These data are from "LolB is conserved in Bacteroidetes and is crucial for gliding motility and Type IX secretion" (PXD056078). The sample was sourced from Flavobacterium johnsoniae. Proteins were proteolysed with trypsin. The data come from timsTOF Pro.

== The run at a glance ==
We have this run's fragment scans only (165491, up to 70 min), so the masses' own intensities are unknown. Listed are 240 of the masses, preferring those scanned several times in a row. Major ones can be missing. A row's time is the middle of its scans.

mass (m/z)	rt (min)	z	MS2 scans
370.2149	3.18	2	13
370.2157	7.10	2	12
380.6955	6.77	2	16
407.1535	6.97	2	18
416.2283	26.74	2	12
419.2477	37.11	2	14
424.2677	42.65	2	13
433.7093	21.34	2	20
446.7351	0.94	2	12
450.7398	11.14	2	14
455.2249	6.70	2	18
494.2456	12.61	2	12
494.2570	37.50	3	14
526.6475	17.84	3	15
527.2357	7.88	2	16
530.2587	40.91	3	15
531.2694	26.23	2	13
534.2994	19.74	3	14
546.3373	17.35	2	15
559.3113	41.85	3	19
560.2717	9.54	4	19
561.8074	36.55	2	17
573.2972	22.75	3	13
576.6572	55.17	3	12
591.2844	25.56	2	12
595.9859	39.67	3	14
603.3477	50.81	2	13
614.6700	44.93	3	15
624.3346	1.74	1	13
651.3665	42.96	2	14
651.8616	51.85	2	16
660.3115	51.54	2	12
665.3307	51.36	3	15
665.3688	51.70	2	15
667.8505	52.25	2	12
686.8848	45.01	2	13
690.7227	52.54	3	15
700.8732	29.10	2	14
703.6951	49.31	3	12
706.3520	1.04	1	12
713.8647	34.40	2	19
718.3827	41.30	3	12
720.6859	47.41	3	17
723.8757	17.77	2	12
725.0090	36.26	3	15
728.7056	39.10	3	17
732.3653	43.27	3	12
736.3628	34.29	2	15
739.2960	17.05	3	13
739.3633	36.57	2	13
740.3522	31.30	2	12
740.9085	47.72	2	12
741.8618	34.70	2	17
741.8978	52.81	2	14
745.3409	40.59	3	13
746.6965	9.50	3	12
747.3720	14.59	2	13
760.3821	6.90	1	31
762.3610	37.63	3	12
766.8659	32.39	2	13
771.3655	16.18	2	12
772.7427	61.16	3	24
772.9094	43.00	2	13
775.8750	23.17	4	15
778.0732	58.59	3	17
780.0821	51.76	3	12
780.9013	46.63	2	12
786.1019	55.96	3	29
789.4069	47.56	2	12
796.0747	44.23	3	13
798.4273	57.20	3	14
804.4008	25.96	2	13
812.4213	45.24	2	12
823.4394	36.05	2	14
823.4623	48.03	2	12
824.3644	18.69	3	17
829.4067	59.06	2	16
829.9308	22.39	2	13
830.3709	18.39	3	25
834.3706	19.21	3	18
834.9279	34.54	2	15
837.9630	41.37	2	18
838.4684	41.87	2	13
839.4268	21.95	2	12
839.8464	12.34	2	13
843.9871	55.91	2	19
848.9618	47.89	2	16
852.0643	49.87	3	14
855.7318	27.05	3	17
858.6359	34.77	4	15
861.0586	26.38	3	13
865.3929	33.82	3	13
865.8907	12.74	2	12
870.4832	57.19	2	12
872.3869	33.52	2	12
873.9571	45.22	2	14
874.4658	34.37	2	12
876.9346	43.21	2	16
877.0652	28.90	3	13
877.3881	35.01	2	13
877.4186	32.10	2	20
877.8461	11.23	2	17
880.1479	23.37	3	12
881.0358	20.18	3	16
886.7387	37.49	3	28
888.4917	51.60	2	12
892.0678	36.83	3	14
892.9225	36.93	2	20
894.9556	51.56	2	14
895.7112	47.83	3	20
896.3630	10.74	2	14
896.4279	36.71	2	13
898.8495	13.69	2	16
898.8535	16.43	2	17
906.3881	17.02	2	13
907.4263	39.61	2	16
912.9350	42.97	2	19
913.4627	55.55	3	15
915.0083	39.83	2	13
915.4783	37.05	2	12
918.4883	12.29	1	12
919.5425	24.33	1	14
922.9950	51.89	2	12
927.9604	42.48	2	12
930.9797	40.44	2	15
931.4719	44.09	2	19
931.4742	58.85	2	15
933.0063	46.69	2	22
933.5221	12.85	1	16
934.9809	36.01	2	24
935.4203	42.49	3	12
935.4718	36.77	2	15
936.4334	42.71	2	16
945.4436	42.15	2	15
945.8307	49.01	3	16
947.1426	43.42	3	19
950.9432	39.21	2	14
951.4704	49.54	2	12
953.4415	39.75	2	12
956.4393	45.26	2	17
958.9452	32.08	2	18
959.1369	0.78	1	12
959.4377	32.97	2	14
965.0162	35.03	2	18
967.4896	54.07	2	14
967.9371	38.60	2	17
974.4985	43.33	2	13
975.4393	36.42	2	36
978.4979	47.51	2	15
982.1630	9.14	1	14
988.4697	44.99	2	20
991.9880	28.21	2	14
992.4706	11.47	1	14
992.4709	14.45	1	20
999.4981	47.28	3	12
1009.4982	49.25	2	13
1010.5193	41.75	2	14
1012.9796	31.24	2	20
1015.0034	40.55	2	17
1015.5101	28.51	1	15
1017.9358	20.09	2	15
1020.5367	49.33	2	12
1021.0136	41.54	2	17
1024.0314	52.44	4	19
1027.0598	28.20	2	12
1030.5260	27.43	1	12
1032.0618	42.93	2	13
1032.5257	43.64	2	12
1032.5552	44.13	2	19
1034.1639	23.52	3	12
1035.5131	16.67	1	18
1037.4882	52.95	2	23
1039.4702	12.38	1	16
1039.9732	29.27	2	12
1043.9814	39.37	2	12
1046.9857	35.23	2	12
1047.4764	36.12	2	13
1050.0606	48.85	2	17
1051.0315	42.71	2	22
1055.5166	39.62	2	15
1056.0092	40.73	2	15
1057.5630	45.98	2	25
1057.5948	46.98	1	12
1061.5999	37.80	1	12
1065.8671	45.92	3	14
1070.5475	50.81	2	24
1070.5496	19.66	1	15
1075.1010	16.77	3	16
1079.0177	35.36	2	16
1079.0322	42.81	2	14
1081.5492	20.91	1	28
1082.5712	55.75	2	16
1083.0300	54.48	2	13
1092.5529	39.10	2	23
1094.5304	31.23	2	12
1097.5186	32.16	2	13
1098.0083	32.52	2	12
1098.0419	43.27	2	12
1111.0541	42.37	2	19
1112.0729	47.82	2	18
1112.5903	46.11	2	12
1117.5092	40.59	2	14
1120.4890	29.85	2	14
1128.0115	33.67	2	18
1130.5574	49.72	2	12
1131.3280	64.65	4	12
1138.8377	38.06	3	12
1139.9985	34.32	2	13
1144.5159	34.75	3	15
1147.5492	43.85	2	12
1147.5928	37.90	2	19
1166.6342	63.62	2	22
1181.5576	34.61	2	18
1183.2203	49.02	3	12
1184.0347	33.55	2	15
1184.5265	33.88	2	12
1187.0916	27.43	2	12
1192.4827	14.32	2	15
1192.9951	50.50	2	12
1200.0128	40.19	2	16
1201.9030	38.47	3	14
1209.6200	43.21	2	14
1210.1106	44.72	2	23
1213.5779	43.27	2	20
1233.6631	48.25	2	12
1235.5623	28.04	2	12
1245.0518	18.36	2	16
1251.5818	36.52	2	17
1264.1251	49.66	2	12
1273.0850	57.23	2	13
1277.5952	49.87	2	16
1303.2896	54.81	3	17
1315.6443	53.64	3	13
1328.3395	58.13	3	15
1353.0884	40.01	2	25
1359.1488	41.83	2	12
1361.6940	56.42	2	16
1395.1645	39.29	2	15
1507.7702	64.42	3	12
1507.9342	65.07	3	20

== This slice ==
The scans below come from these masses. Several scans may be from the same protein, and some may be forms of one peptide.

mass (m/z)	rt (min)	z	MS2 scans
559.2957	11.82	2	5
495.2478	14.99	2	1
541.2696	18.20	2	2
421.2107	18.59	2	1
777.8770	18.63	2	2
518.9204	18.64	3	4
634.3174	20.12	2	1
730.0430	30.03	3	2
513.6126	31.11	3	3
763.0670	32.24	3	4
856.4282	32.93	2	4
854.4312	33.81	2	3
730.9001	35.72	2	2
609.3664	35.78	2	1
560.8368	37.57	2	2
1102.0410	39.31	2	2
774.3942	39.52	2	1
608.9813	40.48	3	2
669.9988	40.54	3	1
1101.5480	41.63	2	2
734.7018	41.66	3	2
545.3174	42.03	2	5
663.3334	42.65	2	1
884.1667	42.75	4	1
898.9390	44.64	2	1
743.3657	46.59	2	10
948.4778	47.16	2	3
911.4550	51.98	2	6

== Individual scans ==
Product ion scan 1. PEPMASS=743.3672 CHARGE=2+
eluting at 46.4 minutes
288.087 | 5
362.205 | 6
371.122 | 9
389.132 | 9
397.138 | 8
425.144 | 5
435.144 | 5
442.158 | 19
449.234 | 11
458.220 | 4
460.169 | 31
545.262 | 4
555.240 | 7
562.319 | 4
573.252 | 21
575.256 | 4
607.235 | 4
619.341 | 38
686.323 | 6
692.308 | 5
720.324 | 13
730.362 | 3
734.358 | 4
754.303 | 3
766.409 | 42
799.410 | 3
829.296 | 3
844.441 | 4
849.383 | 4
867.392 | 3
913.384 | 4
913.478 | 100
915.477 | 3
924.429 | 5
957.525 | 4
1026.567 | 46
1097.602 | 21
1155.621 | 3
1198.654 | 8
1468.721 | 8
Fragment assignments: 362.21 y4+ | 449.23 y5+ +S | 562.32 y6+ +L | 619.34 y7+ +G | 766.41 y8+ +F | 913.48 y9+ +F | 1026.57 y10+ +I | 1097.60 y11+ +A | 1198.65 y12+ +T | 288.09 b3+ +DGD | 389.13 b4+ +T | 460.17 b5+ +A | 573.25 b6+ +I | 720.32 b7+ +F | 867.39 b8+ +F | 371.12 b4-H2O+ | 442.16 b5-H2O+ | 555.24 b6-H2O+ | 849.38 b8-H2O+ | 545.26 a6+ | 734.36 prec-H2O++
Ranked matches:
  DGDTAIFFGLSGTGK (firm, 99%)
Source protein: Phosphoenolpyruvate carboxykinase (ATP) (pckA, A5FK68)

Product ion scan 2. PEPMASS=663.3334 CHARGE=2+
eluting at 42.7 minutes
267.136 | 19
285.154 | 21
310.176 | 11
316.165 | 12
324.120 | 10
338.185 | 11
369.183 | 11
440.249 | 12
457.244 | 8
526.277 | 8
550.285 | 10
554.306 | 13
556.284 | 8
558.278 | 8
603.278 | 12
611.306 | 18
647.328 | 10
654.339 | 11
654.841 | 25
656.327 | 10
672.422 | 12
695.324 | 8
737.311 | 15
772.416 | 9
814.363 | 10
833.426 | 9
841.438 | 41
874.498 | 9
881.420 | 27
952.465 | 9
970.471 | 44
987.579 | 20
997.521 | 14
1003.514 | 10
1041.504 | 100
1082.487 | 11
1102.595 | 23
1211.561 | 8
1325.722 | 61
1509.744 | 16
Fragment assignments: 310.18 y2+ +YK | 554.31 y4+ +LM | 841.44 y6+ +TW | 970.47 y7+ +E | 1041.50 y8+ +A | 285.15 b3+ +NGI | 952.47 y7-H2O+ | 338.19 b4-H2O+ | 654.34 prec-H2O++
Ranked matches:
  NGIAETWLMYK (firm, 99%)
Source protein: Lipoprotein (SAMN05444388_106111, A0A1M5PYZ7)

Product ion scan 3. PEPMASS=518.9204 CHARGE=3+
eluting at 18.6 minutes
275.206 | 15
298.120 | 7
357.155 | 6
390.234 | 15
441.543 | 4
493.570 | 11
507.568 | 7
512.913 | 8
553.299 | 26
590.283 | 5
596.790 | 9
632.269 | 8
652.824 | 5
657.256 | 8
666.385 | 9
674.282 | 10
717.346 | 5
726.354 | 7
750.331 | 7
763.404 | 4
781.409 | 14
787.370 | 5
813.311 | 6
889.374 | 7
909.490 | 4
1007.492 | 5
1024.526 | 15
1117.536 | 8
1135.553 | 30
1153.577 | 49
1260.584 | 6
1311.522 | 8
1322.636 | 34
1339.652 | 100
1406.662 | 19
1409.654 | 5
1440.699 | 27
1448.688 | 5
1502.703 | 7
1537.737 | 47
Fragment assignments: 275.21 y2+ +KK | 390.23 y3+ +D | 553.30 y4+ +Y | 666.39 y5+ +L | 781.41 y6+ +D | 909.49 y7+ +K | 1024.53 y8+ +D | 1153.58 y9+ +E | 1339.65 y10+ +W | 1440.70 y11+ +T | 889.37 b7+ | 763.40 y6-H2O+ | 1007.49 y8-NH3+ | 1135.55 y9-H2O+ | 1322.64 y10-NH3+ | 632.27 b10-NH3++ | 512.91 prec-H2O+++
Ranked matches:
  NTWEDKDLYDKK (firm, 99%)
Source protein: Phosphoenolpyruvate carboxykinase (ATP) (pckA, A5FK68)

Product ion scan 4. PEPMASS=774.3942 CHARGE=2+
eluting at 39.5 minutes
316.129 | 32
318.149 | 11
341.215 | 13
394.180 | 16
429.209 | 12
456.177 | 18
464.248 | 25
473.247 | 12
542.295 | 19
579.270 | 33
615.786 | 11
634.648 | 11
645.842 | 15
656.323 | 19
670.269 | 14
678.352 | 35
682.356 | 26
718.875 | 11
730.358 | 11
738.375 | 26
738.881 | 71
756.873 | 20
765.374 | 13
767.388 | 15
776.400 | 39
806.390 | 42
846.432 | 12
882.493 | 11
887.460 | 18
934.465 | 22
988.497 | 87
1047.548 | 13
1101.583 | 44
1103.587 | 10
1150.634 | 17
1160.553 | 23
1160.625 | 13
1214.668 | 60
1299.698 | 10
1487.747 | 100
Fragment assignments: no assignments
Ranked matches: unassigned

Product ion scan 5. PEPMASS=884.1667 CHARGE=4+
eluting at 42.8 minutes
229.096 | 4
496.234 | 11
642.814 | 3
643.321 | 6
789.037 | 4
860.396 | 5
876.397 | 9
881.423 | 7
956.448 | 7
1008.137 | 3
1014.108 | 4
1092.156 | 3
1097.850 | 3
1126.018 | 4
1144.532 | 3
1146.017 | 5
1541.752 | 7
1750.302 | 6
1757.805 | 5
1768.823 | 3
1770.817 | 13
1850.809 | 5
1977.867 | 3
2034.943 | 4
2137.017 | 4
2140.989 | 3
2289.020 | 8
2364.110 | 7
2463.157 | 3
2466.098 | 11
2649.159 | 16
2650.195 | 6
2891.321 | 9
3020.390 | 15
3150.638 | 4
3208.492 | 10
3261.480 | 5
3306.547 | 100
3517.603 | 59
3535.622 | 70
Fragment assignments: no assignments
Ranked matches: no confident match

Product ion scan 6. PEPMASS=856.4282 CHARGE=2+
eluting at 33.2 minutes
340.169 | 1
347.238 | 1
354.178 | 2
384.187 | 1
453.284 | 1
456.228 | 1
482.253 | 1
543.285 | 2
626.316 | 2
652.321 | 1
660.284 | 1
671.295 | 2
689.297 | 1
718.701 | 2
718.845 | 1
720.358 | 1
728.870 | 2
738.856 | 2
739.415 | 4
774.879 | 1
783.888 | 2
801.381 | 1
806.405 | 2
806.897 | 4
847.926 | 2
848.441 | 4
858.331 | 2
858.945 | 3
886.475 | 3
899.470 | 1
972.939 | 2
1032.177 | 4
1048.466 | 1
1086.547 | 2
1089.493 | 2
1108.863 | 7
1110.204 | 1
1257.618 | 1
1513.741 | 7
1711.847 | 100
Fragment assignments: 482.25 y4+ | 626.32 y6+ +SG | 886.48 y8+ +FI | 1257.62 y11+ +AYH | 728.87 y13++ +QA | 1513.74 y14+ +G | 384.19 b4+ | 1086.55 b10+ | 720.36 y13-NH3++ | 738.86 b14-H2O++ | 847.93 prec-NH3++ | 1711.85 prec+
Ranked matches:
  TPGQAAYHFISGYTAK (good, 85%)
Source protein: Phosphoenolpyruvate carboxykinase (ATP) (pckA, A5FK68)

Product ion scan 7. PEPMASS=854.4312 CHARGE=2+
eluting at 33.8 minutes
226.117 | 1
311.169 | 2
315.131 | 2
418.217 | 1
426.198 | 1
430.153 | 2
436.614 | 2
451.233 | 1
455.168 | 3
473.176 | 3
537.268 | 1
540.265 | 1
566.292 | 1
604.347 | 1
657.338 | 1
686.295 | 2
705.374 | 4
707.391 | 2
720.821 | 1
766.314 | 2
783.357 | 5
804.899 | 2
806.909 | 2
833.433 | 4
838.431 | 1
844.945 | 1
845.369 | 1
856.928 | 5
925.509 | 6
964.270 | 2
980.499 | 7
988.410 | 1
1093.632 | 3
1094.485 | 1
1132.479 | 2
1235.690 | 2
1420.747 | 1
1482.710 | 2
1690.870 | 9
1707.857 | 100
Fragment assignments: no assignments
Ranked matches: no confident match

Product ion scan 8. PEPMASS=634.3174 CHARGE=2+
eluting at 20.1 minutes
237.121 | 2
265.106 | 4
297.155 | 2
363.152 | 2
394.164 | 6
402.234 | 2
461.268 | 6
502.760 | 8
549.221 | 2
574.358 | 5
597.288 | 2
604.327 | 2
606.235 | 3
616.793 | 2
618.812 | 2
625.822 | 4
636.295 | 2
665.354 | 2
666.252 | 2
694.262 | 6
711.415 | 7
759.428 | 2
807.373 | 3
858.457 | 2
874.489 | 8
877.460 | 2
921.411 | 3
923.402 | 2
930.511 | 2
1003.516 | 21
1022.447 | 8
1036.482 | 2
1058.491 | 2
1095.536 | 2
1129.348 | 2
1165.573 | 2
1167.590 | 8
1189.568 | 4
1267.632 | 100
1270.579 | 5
Fragment assignments: 461.27 y4+ | 574.36 y5+ +I | 711.42 y6+ +H | 874.49 y7+ +Y | 1003.52 y8+ +E | 394.16 b3+ +TYE | 807.37 b6+ +YHI | 921.41 b7+ +N | 1022.45 b8+ +T | 237.12 a2+ | 1267.63 prec+
Ranked matches:
  TYEYHINTVK (firm, 99%)
Source protein: tRNA pseudouridine synthase A (truA, A5FAV0)

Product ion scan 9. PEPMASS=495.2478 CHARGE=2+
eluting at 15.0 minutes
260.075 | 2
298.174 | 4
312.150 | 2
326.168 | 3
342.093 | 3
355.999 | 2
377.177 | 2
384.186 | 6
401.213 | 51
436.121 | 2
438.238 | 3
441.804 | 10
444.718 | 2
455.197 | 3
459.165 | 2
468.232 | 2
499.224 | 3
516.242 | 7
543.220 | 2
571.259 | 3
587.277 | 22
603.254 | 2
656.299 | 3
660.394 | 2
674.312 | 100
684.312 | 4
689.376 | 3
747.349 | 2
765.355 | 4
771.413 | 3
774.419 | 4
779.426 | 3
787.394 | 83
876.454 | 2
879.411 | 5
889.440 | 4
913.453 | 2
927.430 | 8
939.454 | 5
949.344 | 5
Fragment assignments: 401.21 y3+ +PER | 516.24 y4+ +D | 587.28 y5+ +A | 674.31 y6+ +S | 787.39 y7+ +L | 444.72 y8++ +T | 384.19 y3-NH3+ | 656.30 y6-H2O+ | 298.17 b3-H2O+
Ranked matches:
  TTLSADPER (firm, 99%)
Source protein: Phosphoenolpyruvate carboxykinase (ATP) (pckA, A5FK68)

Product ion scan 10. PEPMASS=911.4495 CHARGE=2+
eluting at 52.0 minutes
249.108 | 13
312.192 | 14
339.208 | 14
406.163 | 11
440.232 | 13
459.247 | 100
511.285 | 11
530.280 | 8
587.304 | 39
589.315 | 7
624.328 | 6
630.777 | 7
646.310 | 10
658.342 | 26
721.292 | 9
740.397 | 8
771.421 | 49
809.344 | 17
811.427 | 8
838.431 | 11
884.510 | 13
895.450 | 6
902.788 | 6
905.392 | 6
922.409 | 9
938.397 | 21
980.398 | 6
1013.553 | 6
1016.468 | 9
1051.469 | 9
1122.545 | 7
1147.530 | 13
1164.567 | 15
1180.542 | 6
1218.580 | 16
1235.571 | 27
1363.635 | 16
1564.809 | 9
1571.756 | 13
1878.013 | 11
Fragment assignments: 249.11 y2+ +TE | 459.25 y4+ +PI | 530.28 y5+ +A | 587.30 y6+ +G | 658.34 y7+ +A | 771.42 y8+ +L | 884.51 y9+ +I | 1013.55 y10+ +E | 406.16 b3+ +FEE | 809.34 b7+ | 938.40 b8+ +E | 1051.47 b9+ +I | 1164.57 b10+ +L | 1235.57 b11+ +A | 1363.64 b13+ +GA | 721.29 b6-NH3+ | 1147.53 b10-NH3+ | 1218.58 b11-NH3+ | 312.19 internal PIT
Ranked matches:
  FEEFANAEILAGAPITE (firm, 99%)
Source protein: Phosphoenolpyruvate carboxykinase (ATP) (pckA, A5FK68)

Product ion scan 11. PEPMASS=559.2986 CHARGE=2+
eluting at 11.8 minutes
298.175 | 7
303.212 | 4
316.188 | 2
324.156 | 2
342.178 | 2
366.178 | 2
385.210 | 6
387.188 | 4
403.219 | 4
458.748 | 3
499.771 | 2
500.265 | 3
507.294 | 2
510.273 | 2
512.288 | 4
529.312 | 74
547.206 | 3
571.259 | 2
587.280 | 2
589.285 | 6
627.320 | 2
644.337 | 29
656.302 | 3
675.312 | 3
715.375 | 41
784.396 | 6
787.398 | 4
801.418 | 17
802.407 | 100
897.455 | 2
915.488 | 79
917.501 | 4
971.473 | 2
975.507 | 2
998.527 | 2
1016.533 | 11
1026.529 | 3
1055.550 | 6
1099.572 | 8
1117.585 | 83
Relative to scan 9, this peptide measures about 128.10 Da heavier. Shifted by that mass: scan 9's y3+ to 529.31 (y4+ here), y4+ to 644.34 (y5+ here), y5+ to 715.38 (y6+ here), y6+ to 802.41 (y7+ here), y7+ to 915.49 (y8+ here).
Fragment assignments: 303.21 y2+ +RK | 529.31 y4+ +PE | 644.34 y5+ +D | 715.38 y6+ +A | 802.41 y7+ +S | 915.49 y8+ +L | 1016.53 y9+ +T | 316.19 b3+ +TTL | 403.22 b4+ +S | 589.29 b6+ +AD | 971.47 b9+ +PER | 512.29 y4-NH3+ | 627.32 y5-NH3+ | 784.40 y7-H2O+ | 998.53 y9-H2O+ | 499.77 y9-H2O++ | 500.27 y9-NH3++ | 298.18 b3-H2O+ | 385.21 b4-H2O+ | 1117.59 prec+ | 387.19 internal LSAD
Ranked matches:
  TTLSADPERK (firm, 99%)
Source protein: Phosphoenolpyruvate carboxykinase (ATP) (pckA, A5FK68)

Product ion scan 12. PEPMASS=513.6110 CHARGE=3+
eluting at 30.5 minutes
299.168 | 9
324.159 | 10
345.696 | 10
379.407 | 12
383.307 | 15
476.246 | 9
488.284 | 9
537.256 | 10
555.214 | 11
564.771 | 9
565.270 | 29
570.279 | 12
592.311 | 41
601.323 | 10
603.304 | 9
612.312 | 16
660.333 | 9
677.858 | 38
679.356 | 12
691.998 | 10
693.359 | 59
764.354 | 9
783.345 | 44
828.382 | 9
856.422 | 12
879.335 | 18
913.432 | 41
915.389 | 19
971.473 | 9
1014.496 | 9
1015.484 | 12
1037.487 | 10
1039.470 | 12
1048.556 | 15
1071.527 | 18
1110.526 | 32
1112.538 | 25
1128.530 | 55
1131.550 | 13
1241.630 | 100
Fragment assignments: 592.31 y5+ | 693.36 y6+ +T | 856.42 y7+ +Y | 913.43 y8+ +G | 1014.50 y9+ +T | 1071.53 y10+ +G | 1128.53 y11+ +G | 564.77 y11++ | 1241.63 y12+ +I | 677.86 y13++ +L | 1110.53 y11-H2O+ | 612.31 y12-H2O++
Ranked matches:
  IALIGGTGYTGEMKK (firm, 99%)
Source protein: Phosphoenolpyruvate carboxykinase (ATP) (pckA, A5FK68)

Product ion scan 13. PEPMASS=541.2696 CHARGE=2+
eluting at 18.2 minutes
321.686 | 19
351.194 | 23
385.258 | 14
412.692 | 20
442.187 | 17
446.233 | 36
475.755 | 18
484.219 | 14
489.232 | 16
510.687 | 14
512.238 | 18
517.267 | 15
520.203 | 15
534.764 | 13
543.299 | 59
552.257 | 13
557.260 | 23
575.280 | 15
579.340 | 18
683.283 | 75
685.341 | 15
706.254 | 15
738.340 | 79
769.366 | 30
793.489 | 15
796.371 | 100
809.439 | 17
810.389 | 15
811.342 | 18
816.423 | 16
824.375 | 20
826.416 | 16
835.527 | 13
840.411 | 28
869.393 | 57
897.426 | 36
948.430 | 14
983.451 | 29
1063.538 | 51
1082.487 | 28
Fragment assignments: 446.23 y4+ | 575.28 y5+ +E | 738.34 y6+ +Y | 869.39 y7+ +M | 557.26 y5-H2O+
Ranked matches:
  VIMYEGNQK (firm, 99%)
Source protein: Lipoprotein (SAMN05444388_106111, A0A1M5PYZ7)

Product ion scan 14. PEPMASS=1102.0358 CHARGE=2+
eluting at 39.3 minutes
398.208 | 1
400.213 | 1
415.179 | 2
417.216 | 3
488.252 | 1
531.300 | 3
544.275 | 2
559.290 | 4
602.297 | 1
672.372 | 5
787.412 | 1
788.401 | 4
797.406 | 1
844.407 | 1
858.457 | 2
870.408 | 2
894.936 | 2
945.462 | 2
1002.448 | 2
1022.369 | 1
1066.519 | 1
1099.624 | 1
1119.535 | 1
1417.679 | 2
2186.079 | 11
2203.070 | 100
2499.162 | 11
Fragment assignments: 1066.52 y19++ | 417.22 b4+ | 488.25 b5+ +A | 559.29 b6+ +A | 672.37 b7+ +L | 2203.07 prec+
Ranked matches:
  AMITAALN[+0.9840]GELDNVEYVNHK (fair, 75%)
  AMITAALNGELDN[+0.9840]VEYVNHK (speculative, 5%)
Too few site-determining ions to place the modification firmly.
Source protein: Phosphoenolpyruvate carboxykinase (ATP) (pckA, A5FK68), if the peptide is right

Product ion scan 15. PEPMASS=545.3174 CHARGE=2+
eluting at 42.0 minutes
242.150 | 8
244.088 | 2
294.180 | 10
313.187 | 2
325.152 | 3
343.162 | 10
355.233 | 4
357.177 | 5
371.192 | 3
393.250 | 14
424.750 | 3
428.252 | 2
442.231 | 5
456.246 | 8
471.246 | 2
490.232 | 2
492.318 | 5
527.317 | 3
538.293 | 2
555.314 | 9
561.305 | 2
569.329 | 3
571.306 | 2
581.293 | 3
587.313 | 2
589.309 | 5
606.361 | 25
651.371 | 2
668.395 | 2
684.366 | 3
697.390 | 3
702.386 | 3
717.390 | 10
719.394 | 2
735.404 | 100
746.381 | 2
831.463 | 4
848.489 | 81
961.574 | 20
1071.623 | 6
Fragment assignments: 294.18 y2+ +FK | 393.25 y3+ +V | 492.32 y4+ +V | 606.36 y5+ +N | 735.40 y6+ +E | 848.49 y7+ +L | 424.75 y7++ | 961.57 y8+ +L | 242.15 b3+ +GAL | 355.23 b4+ +L | 697.39 b7+ +ENV | 717.39 y6-H2O+ | 831.46 y7-NH3+ | 581.29 b6-NH3+ | 313.19 internal NVV | 325.15 internal ENV-H2O | 343.16 internal ENV | 357.18 internal LEN | 442.23 internal ENVV | 456.25 internal LENV
Ranked matches:
  GALLENVVFK (firm, 99%)
Source protein: Phosphoenolpyruvate carboxykinase (ATP) (pckA, A5FK68)

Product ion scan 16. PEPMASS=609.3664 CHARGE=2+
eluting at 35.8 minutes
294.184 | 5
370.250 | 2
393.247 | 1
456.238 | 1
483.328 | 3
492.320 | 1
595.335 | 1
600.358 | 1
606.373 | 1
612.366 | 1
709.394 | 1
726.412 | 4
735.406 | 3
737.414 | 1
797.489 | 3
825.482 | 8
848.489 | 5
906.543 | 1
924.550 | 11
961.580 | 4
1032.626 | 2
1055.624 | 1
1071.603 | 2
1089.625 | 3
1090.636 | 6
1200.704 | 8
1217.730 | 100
Against scan 15, this peptide measures about 128.10 Da heavier. Shared peaks include scan 15's y2+, y3+, y4+, y5+, y6+, y7+ and y8+. Moved by the same mass: that scan's b3+ to 370.25 (b4+ here), b4+ to 483.33 (b5+ here), b7+ to 825.48 (b8+ here).
Fragment assignments: 294.18 y2+ +FK | 393.25 y3+ +V | 492.32 y4+ +V | 606.37 y5+ +N | 735.41 y6+ +E | 848.49 y7+ +L | 961.58 y8+ +L | 1032.63 y9+ +A | 1089.63 y10+ +G | 370.25 b4+ | 483.33 b5+ +L | 612.37 b6+ +E | 726.41 b7+ +N | 825.48 b8+ +V | 924.55 b9+ +V | 1071.60 b10+ +F | 595.34 b6-NH3+ | 709.39 b7-NH3+ | 906.54 b9-H2O+ | 797.49 a8+ | 600.36 prec-H2O++ | 1217.73 prec+
Ranked matches:
  KGALLENVVFK (firm, 99%)
Source protein: Phosphoenolpyruvate carboxykinase (ATP) (pckA, A5FK68)

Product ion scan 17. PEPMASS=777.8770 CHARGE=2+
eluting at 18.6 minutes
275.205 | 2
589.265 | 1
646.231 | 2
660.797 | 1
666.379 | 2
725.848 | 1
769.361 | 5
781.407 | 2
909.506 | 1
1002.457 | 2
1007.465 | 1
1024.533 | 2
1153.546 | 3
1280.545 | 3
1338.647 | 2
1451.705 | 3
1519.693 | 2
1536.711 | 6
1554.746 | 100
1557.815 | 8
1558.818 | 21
Same neutral mass as scan 3, at another charge and at about the same time. Shared peaks include that scan's y2+, y5+, y6+, y7+ and y8+.
Fragment assignments: 275.21 y2+ +KK | 666.38 y5+ +LYD | 781.41 y6+ +D | 909.51 y7+ +K | 1024.53 y8+ +D | 1002.46 b8+ | 1280.55 b10+ +YD | 769.36 prec-NH3++ | 1554.75 prec+
Ranked matches:
  NTWEDKDLYDKK (good, 90%)
Source protein: Phosphoenolpyruvate carboxykinase (ATP) (pckA, A5FK68)

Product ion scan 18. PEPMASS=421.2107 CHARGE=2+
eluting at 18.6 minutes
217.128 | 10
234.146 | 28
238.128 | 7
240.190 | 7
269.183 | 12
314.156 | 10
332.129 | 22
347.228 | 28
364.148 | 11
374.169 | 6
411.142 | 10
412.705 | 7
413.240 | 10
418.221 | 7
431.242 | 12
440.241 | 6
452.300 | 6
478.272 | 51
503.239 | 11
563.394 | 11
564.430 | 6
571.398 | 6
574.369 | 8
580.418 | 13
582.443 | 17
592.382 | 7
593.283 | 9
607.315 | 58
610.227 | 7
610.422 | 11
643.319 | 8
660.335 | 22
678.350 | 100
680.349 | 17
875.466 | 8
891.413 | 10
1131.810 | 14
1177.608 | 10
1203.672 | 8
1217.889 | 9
Fragment assignments: 234.15 y2+ +SK | 347.23 y3+ +L | 478.27 y4+ +M | 607.32 y5+ +E | 678.35 y6+ +A | 364.15 b3+ +YAE | 660.34 y6-H2O+ | 332.13 internal AEM
Ranked matches:
  YAEMLSK (firm, 99%)
Source protein: Phosphoenolpyruvate carboxykinase (ATP) (pckA, A5FK68)

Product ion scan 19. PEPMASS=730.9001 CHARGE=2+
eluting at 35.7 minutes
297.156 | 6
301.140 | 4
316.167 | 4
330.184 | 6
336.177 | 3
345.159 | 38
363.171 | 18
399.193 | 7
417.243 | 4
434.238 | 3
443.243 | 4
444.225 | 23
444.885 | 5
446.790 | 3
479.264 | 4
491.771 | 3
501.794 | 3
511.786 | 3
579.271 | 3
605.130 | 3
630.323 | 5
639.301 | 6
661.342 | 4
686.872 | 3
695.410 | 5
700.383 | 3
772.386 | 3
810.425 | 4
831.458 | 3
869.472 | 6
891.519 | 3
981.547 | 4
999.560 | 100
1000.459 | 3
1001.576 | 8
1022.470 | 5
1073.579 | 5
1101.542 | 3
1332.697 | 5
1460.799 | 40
Fragment assignments: 831.46 y7+ | 999.56 y9+ +PA | 363.17 b4+ | 630.32 b7+ +VPA | 443.24 y8-NH3++ | 981.55 y9-H2O+ | 491.77 y9-NH3++ | 686.87 y13-NH3++ | 345.16 b4-H2O+ | 444.23 b5-H2O+ | 1460.80 prec+
Ranked matches:
  AGFSVPAHGLYLTK (tentative, 60%)
Source protein: tRNA pseudouridine synthase A (truA, A5FAV0), if the peptide is right

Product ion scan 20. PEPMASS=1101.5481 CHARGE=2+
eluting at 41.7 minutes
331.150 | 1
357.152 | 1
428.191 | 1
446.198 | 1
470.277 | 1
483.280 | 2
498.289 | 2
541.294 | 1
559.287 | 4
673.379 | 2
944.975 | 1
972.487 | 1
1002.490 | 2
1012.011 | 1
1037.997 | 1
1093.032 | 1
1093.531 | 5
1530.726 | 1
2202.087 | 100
Fragment assignments: 1002.49 y8+ | 1530.73 y13+ | 559.29 b6+ | 972.49 b10+ | 1093.03 prec-NH3++ | 2202.09 prec+
Ranked matches:
  AMITAALNGELDNVEYVNHK (tentative, 60%)
Source protein: Phosphoenolpyruvate carboxykinase (ATP) (pckA, A5FK68), if the peptide is right

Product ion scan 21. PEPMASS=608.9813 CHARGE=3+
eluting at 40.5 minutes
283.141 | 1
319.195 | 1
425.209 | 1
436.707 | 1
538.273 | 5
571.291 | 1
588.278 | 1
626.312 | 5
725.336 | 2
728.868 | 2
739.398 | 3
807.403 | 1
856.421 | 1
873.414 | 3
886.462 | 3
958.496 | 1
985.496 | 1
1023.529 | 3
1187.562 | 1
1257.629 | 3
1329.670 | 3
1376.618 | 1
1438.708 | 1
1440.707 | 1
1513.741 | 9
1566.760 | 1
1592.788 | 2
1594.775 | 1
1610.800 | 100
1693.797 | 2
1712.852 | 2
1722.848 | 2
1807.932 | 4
Relative to scan 6, the neutral mass is about 113.08 Da heavier. The peaks in common include that scan's y6+, y8+, y11+, y13++ and y14+.
Fragment assignments: 319.20 y3+ +TAK | 626.31 y6+ +SGY | 739.40 y7+ +I | 886.46 y8+ +F | 1023.53 y9+ +H | 1257.63 y11+ +AY | 728.87 y13++ +QA | 1513.74 y14+ +G | 1610.80 y15+ +P | 856.42 y16++ +T | 1438.71 y13-H2O+ | 1592.79 y15-H2O+ | 283.14 internal PGQ | 588.28 internal PGQAAY
Ranked matches:
  LTPGQAAYHFISGYTAK (firm, 99%)
Source protein: Phosphoenolpyruvate carboxykinase (ATP) (pckA, A5FK68)

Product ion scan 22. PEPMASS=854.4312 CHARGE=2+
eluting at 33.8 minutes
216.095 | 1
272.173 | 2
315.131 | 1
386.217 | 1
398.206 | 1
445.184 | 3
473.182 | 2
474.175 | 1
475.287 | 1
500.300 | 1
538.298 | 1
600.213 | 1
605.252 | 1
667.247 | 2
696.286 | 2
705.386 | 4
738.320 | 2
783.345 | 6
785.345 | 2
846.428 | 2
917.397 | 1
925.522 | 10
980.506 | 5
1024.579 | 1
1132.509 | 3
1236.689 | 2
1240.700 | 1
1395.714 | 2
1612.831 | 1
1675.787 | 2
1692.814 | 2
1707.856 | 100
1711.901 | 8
Fragment assignments: 272.17 y2+ +PR | 386.22 y3+ +N | 925.52 y8+ | 1024.58 y9+ +V | 1395.71 y12+ +C[+57.0215]PN | 473.18 b4+ | 783.35 b7+ +PNV | 667.25 b6-NH3+ | 1707.86 prec+
Ranked matches:
  PQSC[+57.0215]PNVPSEILNPR (good, 90%)
Source protein: Phosphoenolpyruvate carboxykinase (ATP) (pckA, A5FK68)

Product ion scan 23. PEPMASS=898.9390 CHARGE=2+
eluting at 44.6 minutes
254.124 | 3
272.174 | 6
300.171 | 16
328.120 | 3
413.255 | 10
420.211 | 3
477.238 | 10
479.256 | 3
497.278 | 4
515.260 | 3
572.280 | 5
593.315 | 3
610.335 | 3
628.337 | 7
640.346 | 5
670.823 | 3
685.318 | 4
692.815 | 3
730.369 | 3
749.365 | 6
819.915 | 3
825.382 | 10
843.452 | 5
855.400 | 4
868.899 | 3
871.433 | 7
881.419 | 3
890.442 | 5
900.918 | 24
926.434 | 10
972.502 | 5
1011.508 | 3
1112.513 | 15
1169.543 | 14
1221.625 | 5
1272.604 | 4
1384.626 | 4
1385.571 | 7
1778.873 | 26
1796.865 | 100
Fragment assignments: 477.24 y5+ | 825.38 y9+ | 926.43 y10+ +T | 1112.51 y11+ +W | 1169.54 y12+ +G | 1384.63 y14+ +NT | 692.82 y14++ | 749.37 y15++ +I | 300.17 b2+ +WL | 413.26 b3+ +I | 628.34 b5+ +NT | 871.43 b7+ +GW | 972.50 b8+ +T | 610.34 b5-H2O+ | 1011.51 b9-H2O+ | 272.17 a2+ | 843.45 a7+ | 890.44 prec-NH3++ | 1796.87 prec+
Ranked matches:
  WLINTGWTGGAYGTGSR (good, 90%)
Source protein: Phosphoenolpyruvate carboxykinase (ATP) (pckA, A5FK68)

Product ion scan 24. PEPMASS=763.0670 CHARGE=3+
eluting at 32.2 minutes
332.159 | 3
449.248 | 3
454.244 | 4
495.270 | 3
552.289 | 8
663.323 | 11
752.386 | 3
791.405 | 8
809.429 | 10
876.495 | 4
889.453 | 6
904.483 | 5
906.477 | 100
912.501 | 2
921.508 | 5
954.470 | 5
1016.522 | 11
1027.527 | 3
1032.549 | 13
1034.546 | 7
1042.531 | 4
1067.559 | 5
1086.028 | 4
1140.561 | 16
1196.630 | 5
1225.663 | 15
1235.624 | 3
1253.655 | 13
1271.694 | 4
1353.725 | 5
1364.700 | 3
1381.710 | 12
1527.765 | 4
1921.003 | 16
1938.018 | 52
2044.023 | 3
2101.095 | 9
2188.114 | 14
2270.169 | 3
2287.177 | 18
Fragment assignments: 495.27 y4+ | 552.29 y5+ +G | 809.43 y8+ +GSI | 906.48 y9+ +P | 1034.55 y10+ +Q | 1938.02 y18+ | 2101.10 y19+ +Y | 2188.11 y20+ +S | 1140.56 b10+ | 1253.66 b11+ +I | 1381.71 b12+ +Q | 2044.02 b19+ | 791.41 y8-H2O+ | 889.45 y9-NH3+ | 1016.52 y10-H2O+ | 1921.00 y18-NH3+ | 1042.53 y19-NH3++ | 332.16 b3-H2O+ | 1235.62 b11-H2O+ | 1364.70 b12-NH3+ | 1225.66 a11+ | 1353.73 a12+ | 2287.18 prec+ | 449.25 internal PITH
Ranked matches:
  VSYPITHIDNIQPGSIGHNPK (firm, 99%)
Source protein: Phosphoenolpyruvate carboxykinase (ATP) (pckA, A5FK68)

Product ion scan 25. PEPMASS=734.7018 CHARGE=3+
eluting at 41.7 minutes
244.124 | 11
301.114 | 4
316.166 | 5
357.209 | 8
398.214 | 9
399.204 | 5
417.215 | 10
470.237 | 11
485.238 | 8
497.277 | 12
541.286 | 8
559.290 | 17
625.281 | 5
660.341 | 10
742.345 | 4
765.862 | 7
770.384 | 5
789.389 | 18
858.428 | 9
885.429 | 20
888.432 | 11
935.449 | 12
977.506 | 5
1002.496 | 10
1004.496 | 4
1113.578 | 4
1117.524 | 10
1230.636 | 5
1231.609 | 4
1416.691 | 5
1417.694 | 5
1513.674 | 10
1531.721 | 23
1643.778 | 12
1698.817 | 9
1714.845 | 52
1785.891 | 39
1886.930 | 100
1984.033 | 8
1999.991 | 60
Fragment assignments: 398.21 y3+ +NHK | 497.28 y4+ +V | 660.34 y5+ +Y | 789.39 y6+ +E | 1002.50 y8+ +NV | 1117.52 y9+ +D | 1416.69 y12+ +GEL | 765.86 y13++ +N | 1643.78 y14+ +L | 1714.85 y15+ +A | 1785.89 y16+ +A | 1886.93 y17+ +T | 1999.99 y18+ +I | 316.17 b3+ +AMI | 417.22 b4+ +T | 559.29 b6+ +AA | 1513.67 y13-NH3+ | 935.45 y17-NH3++ | 399.20 b4-H2O+ | 470.24 b5-H2O+ | 541.29 b6-H2O+ | 301.11 internal NGE | 1417.69 y12+ 13C
Ranked matches:
  AMITAALNGELDNVEYVNHK (firm, 99%)
Source protein: Phosphoenolpyruvate carboxykinase (ATP) (pckA, A5FK68)

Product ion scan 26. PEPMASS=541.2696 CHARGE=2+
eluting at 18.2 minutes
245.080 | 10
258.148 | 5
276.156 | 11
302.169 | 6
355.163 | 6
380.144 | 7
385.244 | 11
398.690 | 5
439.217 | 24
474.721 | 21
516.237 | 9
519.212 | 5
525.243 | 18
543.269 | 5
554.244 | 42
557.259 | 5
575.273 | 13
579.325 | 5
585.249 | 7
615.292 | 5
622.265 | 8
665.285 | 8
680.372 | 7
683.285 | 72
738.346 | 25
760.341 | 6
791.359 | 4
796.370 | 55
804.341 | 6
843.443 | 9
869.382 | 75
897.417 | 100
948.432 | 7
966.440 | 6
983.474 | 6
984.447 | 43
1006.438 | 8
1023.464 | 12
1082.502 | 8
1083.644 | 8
The same precursor as scan 13 and at about the same time. Shared peaks include that scan's y5+, y6+ and y7+.
Fragment assignments: 575.27 y5+ | 738.35 y6+ +Y | 869.38 y7+ +M | 258.15 y2-NH3+ | 557.26 y5-H2O+
Ranked matches:
  VIMYEGNQK (good, 90%)
Source protein: Lipoprotein (SAMN05444388_106111, A0A1M5PYZ7)

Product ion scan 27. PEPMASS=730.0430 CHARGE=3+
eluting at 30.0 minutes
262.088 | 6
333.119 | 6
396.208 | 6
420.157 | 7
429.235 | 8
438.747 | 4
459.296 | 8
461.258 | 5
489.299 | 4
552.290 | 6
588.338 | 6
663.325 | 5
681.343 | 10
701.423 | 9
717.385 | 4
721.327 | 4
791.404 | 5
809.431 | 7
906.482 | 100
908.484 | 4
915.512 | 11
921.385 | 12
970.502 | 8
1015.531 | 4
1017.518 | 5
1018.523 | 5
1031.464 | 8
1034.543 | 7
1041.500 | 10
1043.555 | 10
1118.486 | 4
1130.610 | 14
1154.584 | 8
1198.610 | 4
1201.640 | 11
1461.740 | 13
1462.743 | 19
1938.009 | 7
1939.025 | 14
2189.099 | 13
Against scan 24, the neutral mass is about 99.07 Da lighter. The peaks in common include scan 24's y5+, y8+, y9+, y10+ and y18+. Moved by the same mass: that scan's b10+ to 1041.50 (b9+ here), b11+ to 1154.58 (b10+ here).
Fragment assignments: 552.29 y5+ | 809.43 y8+ +GSI | 906.48 y9+ +P | 1034.54 y10+ +Q | 1938.01 y18+ | 1041.50 b9+ | 1154.58 b10+ +I | 396.21 y8-H2O++ | 1017.52 y10-NH3+ | 1130.61 y11-NH3+ | 681.34 b6-H2O+ | 1018.52 y10-NH3+ 13C | 1939.03 y18+ 13C
Ranked matches:
  SYPITHIDNIQPGSIGHNPK (good, 90%)
Source protein: Phosphoenolpyruvate carboxykinase (ATP) (pckA, A5FK68)

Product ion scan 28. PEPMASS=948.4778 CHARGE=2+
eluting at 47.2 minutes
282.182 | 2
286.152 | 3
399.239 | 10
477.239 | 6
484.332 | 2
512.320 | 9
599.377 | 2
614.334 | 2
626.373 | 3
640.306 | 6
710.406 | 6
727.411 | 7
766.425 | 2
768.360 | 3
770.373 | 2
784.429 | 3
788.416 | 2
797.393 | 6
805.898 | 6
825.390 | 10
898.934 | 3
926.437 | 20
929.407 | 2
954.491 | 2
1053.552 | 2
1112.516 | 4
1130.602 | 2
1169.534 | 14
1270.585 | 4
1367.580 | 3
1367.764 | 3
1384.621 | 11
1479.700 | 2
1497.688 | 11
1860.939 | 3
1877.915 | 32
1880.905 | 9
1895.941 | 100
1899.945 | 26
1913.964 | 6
Compared with scan 23, this peptide measures about 99.08 Da heavier. The peaks in common include scan 23's y5+, y9+, y10+, y11+, y12+ and y14+. Shifted by that mass: scan 23's b2+ to 399.24 (b3+ here), b3+ to 512.32 (b4+ here), b5+ to 727.41 (b6+ here).
Fragment assignments: 477.24 y5+ | 640.31 y6+ +Y | 768.36 y8+ +GA | 825.39 y9+ +G | 926.44 y10+ +T | 1112.52 y11+ +W | 1169.53 y12+ +G | 1270.59 y13+ +T | 1384.62 y14+ +N | 1497.69 y15+ +I | 805.90 y16++ +L | 898.93 y17++ +W | 286.15 b2+ +VW | 399.24 b3+ +L | 512.32 b4+ +I | 626.37 b5+ +N | 727.41 b6+ +T | 784.43 b7+ +G | 1367.58 y14-NH3+ | 1479.70 y15-H2O+ | 797.39 y16-NH3++ | 766.43 b7-H2O+ | 1053.55 b9-H2O+ | 1895.94 prec+
Ranked matches:
  VWLINTGWTGGAYGTGSR (firm, 99%)
Source protein: Phosphoenolpyruvate carboxykinase (ATP) (pckA, A5FK68)

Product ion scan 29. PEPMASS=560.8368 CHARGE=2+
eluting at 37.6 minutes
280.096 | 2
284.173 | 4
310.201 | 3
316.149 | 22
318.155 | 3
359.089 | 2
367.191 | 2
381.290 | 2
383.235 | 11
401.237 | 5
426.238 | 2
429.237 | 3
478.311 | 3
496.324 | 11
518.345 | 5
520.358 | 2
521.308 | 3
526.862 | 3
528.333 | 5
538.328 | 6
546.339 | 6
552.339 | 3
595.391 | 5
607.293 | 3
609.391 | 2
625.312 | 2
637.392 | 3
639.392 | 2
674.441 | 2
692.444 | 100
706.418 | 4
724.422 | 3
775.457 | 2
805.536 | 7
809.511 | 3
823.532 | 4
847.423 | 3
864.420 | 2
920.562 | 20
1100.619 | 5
Fragment assignments: 284.17 y2+ +HK | 383.24 y3+ +V | 496.32 y4+ +L | 595.39 y5+ +V | 692.44 y6+ +P | 805.54 y7+ +I | 920.56 y8+ +D | 316.15 b3+ +SID | 429.24 b4+ +I | 478.31 y4-H2O+ | 401.24 a4+ | 546.34 internal PVLVH
Ranked matches:
  SIDIPVLVHK (firm, 99%)
Source protein: tRNA pseudouridine synthase A (truA, A5FAV0)

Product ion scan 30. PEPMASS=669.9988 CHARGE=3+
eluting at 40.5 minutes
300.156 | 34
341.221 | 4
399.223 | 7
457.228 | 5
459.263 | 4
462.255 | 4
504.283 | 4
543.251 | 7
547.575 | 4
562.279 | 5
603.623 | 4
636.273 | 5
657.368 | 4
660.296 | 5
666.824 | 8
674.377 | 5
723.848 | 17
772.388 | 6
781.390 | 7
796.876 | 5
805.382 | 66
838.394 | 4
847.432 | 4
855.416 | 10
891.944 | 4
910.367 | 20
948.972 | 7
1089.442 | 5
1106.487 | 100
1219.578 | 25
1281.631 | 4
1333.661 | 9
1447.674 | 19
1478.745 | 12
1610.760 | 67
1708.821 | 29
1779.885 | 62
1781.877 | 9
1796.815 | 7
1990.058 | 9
Fragment assignments: 543.25 y4+ | 910.37 y7+ +HDD | 1106.49 y9+ +PV | 1219.58 y10+ +I | 666.82 y11++ +L | 723.85 y12++ +N | 805.38 y13++ +Y | 1708.82 y14+ +V | 1779.89 y15+ +A | 300.16 b3+ +DIA | 399.22 b4+ +V | 562.28 b5+ +Y | 1089.44 y9-NH3+ | 796.88 y13-NH3++ | 772.39 b7-NH3+ | 1333.66 b12-NH3+ | 341.22 internal NLI | 504.28 internal YNLI
Ranked matches:
  DIAVYNLIPVHDDAHC[+57.0215]R (firm, 99%)
Source protein: tRNA pseudouridine synthase A (truA, A5FAV0)

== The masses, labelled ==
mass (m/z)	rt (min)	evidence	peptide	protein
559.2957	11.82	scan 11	TTLSADPERK	pckA
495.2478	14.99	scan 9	TTLSADPER	pckA
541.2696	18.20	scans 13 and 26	VIMYEGNQK	Lipoprotein (A0A1M5PYZ7)
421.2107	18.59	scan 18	YAEMLSK	pckA
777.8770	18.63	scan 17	NTWEDKDLYDKK	pckA
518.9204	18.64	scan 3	NTWEDKDLYDKK	pckA
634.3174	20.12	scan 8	TYEYHINTVK	truA
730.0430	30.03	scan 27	SYPITHIDNIQPGSIGHNPK	pckA
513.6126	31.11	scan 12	IALIGGTGYTGEMKK	pckA
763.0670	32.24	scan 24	VSYPITHIDNIQPGSIGHNPK	pckA
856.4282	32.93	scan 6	TPGQAAYHFISGYTAK	pckA
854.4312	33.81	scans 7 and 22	PQSC[+57.0215]PNVPSEILNPR	pckA
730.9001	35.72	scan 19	AGFSVPAHGLYLTK (uncertain)	truA, if the peptide is right
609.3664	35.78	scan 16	KGALLENVVFK	pckA
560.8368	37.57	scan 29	SIDIPVLVHK	truA
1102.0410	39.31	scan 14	AMITAALN[+0.9840]GELDNVEYVNHK (uncertain)	pckA, if the peptide is right
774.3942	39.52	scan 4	no label	-
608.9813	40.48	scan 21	LTPGQAAYHFISGYTAK	pckA
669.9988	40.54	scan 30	DIAVYNLIPVHDDAHC[+57.0215]R	truA
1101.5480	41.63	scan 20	AMITAALNGELDNVEYVNHK (uncertain)	pckA, if the peptide is right
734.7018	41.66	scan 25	AMITAALNGELDNVEYVNHK	pckA
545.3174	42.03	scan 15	GALLENVVFK	pckA
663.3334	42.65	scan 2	NGIAETWLMYK	Lipoprotein (A0A1M5PYZ7)
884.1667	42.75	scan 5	no label	-
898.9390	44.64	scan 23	WLINTGWTGGAYGTGSR	pckA
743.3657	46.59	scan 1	DGDTAIFFGLSGTGK	pckA
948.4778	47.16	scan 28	VWLINTGWTGGAYGTGSR	pckA
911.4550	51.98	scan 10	FEEFANAEILAGAPITE	pckA

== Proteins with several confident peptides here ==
- Scans 1, 3, 6, 9, 10, 11, 12, 15, 16, 17, 18, 21, 22, 23, 24, 25, 27 and 28: 17 peptides of Phosphoenolpyruvate carboxykinase (ATP) (pckA, A5FK68). These scans cover residues 187-201, 229-253, 296-306, 325-345, 364-380, 411-417, 426-443, 451-470, 477-503 and 518-534 of its 534 residues. Scans 14 and 20 may belong here too.
- Scans 2, 13 and 26: 2 peptides of Lipoprotein (SAMN05444388_106111, A0A1M5PYZ7). These scans cover residues 148-158 and 172-180 of its 237 residues.
- Scans 8, 29 and 30: 3 peptides of tRNA pseudouridine synthase A (truA, A5FAV0). These scans cover residues 108-117, 125-141 and 148-157 of its 284 residues. Scan 19 may belong here too.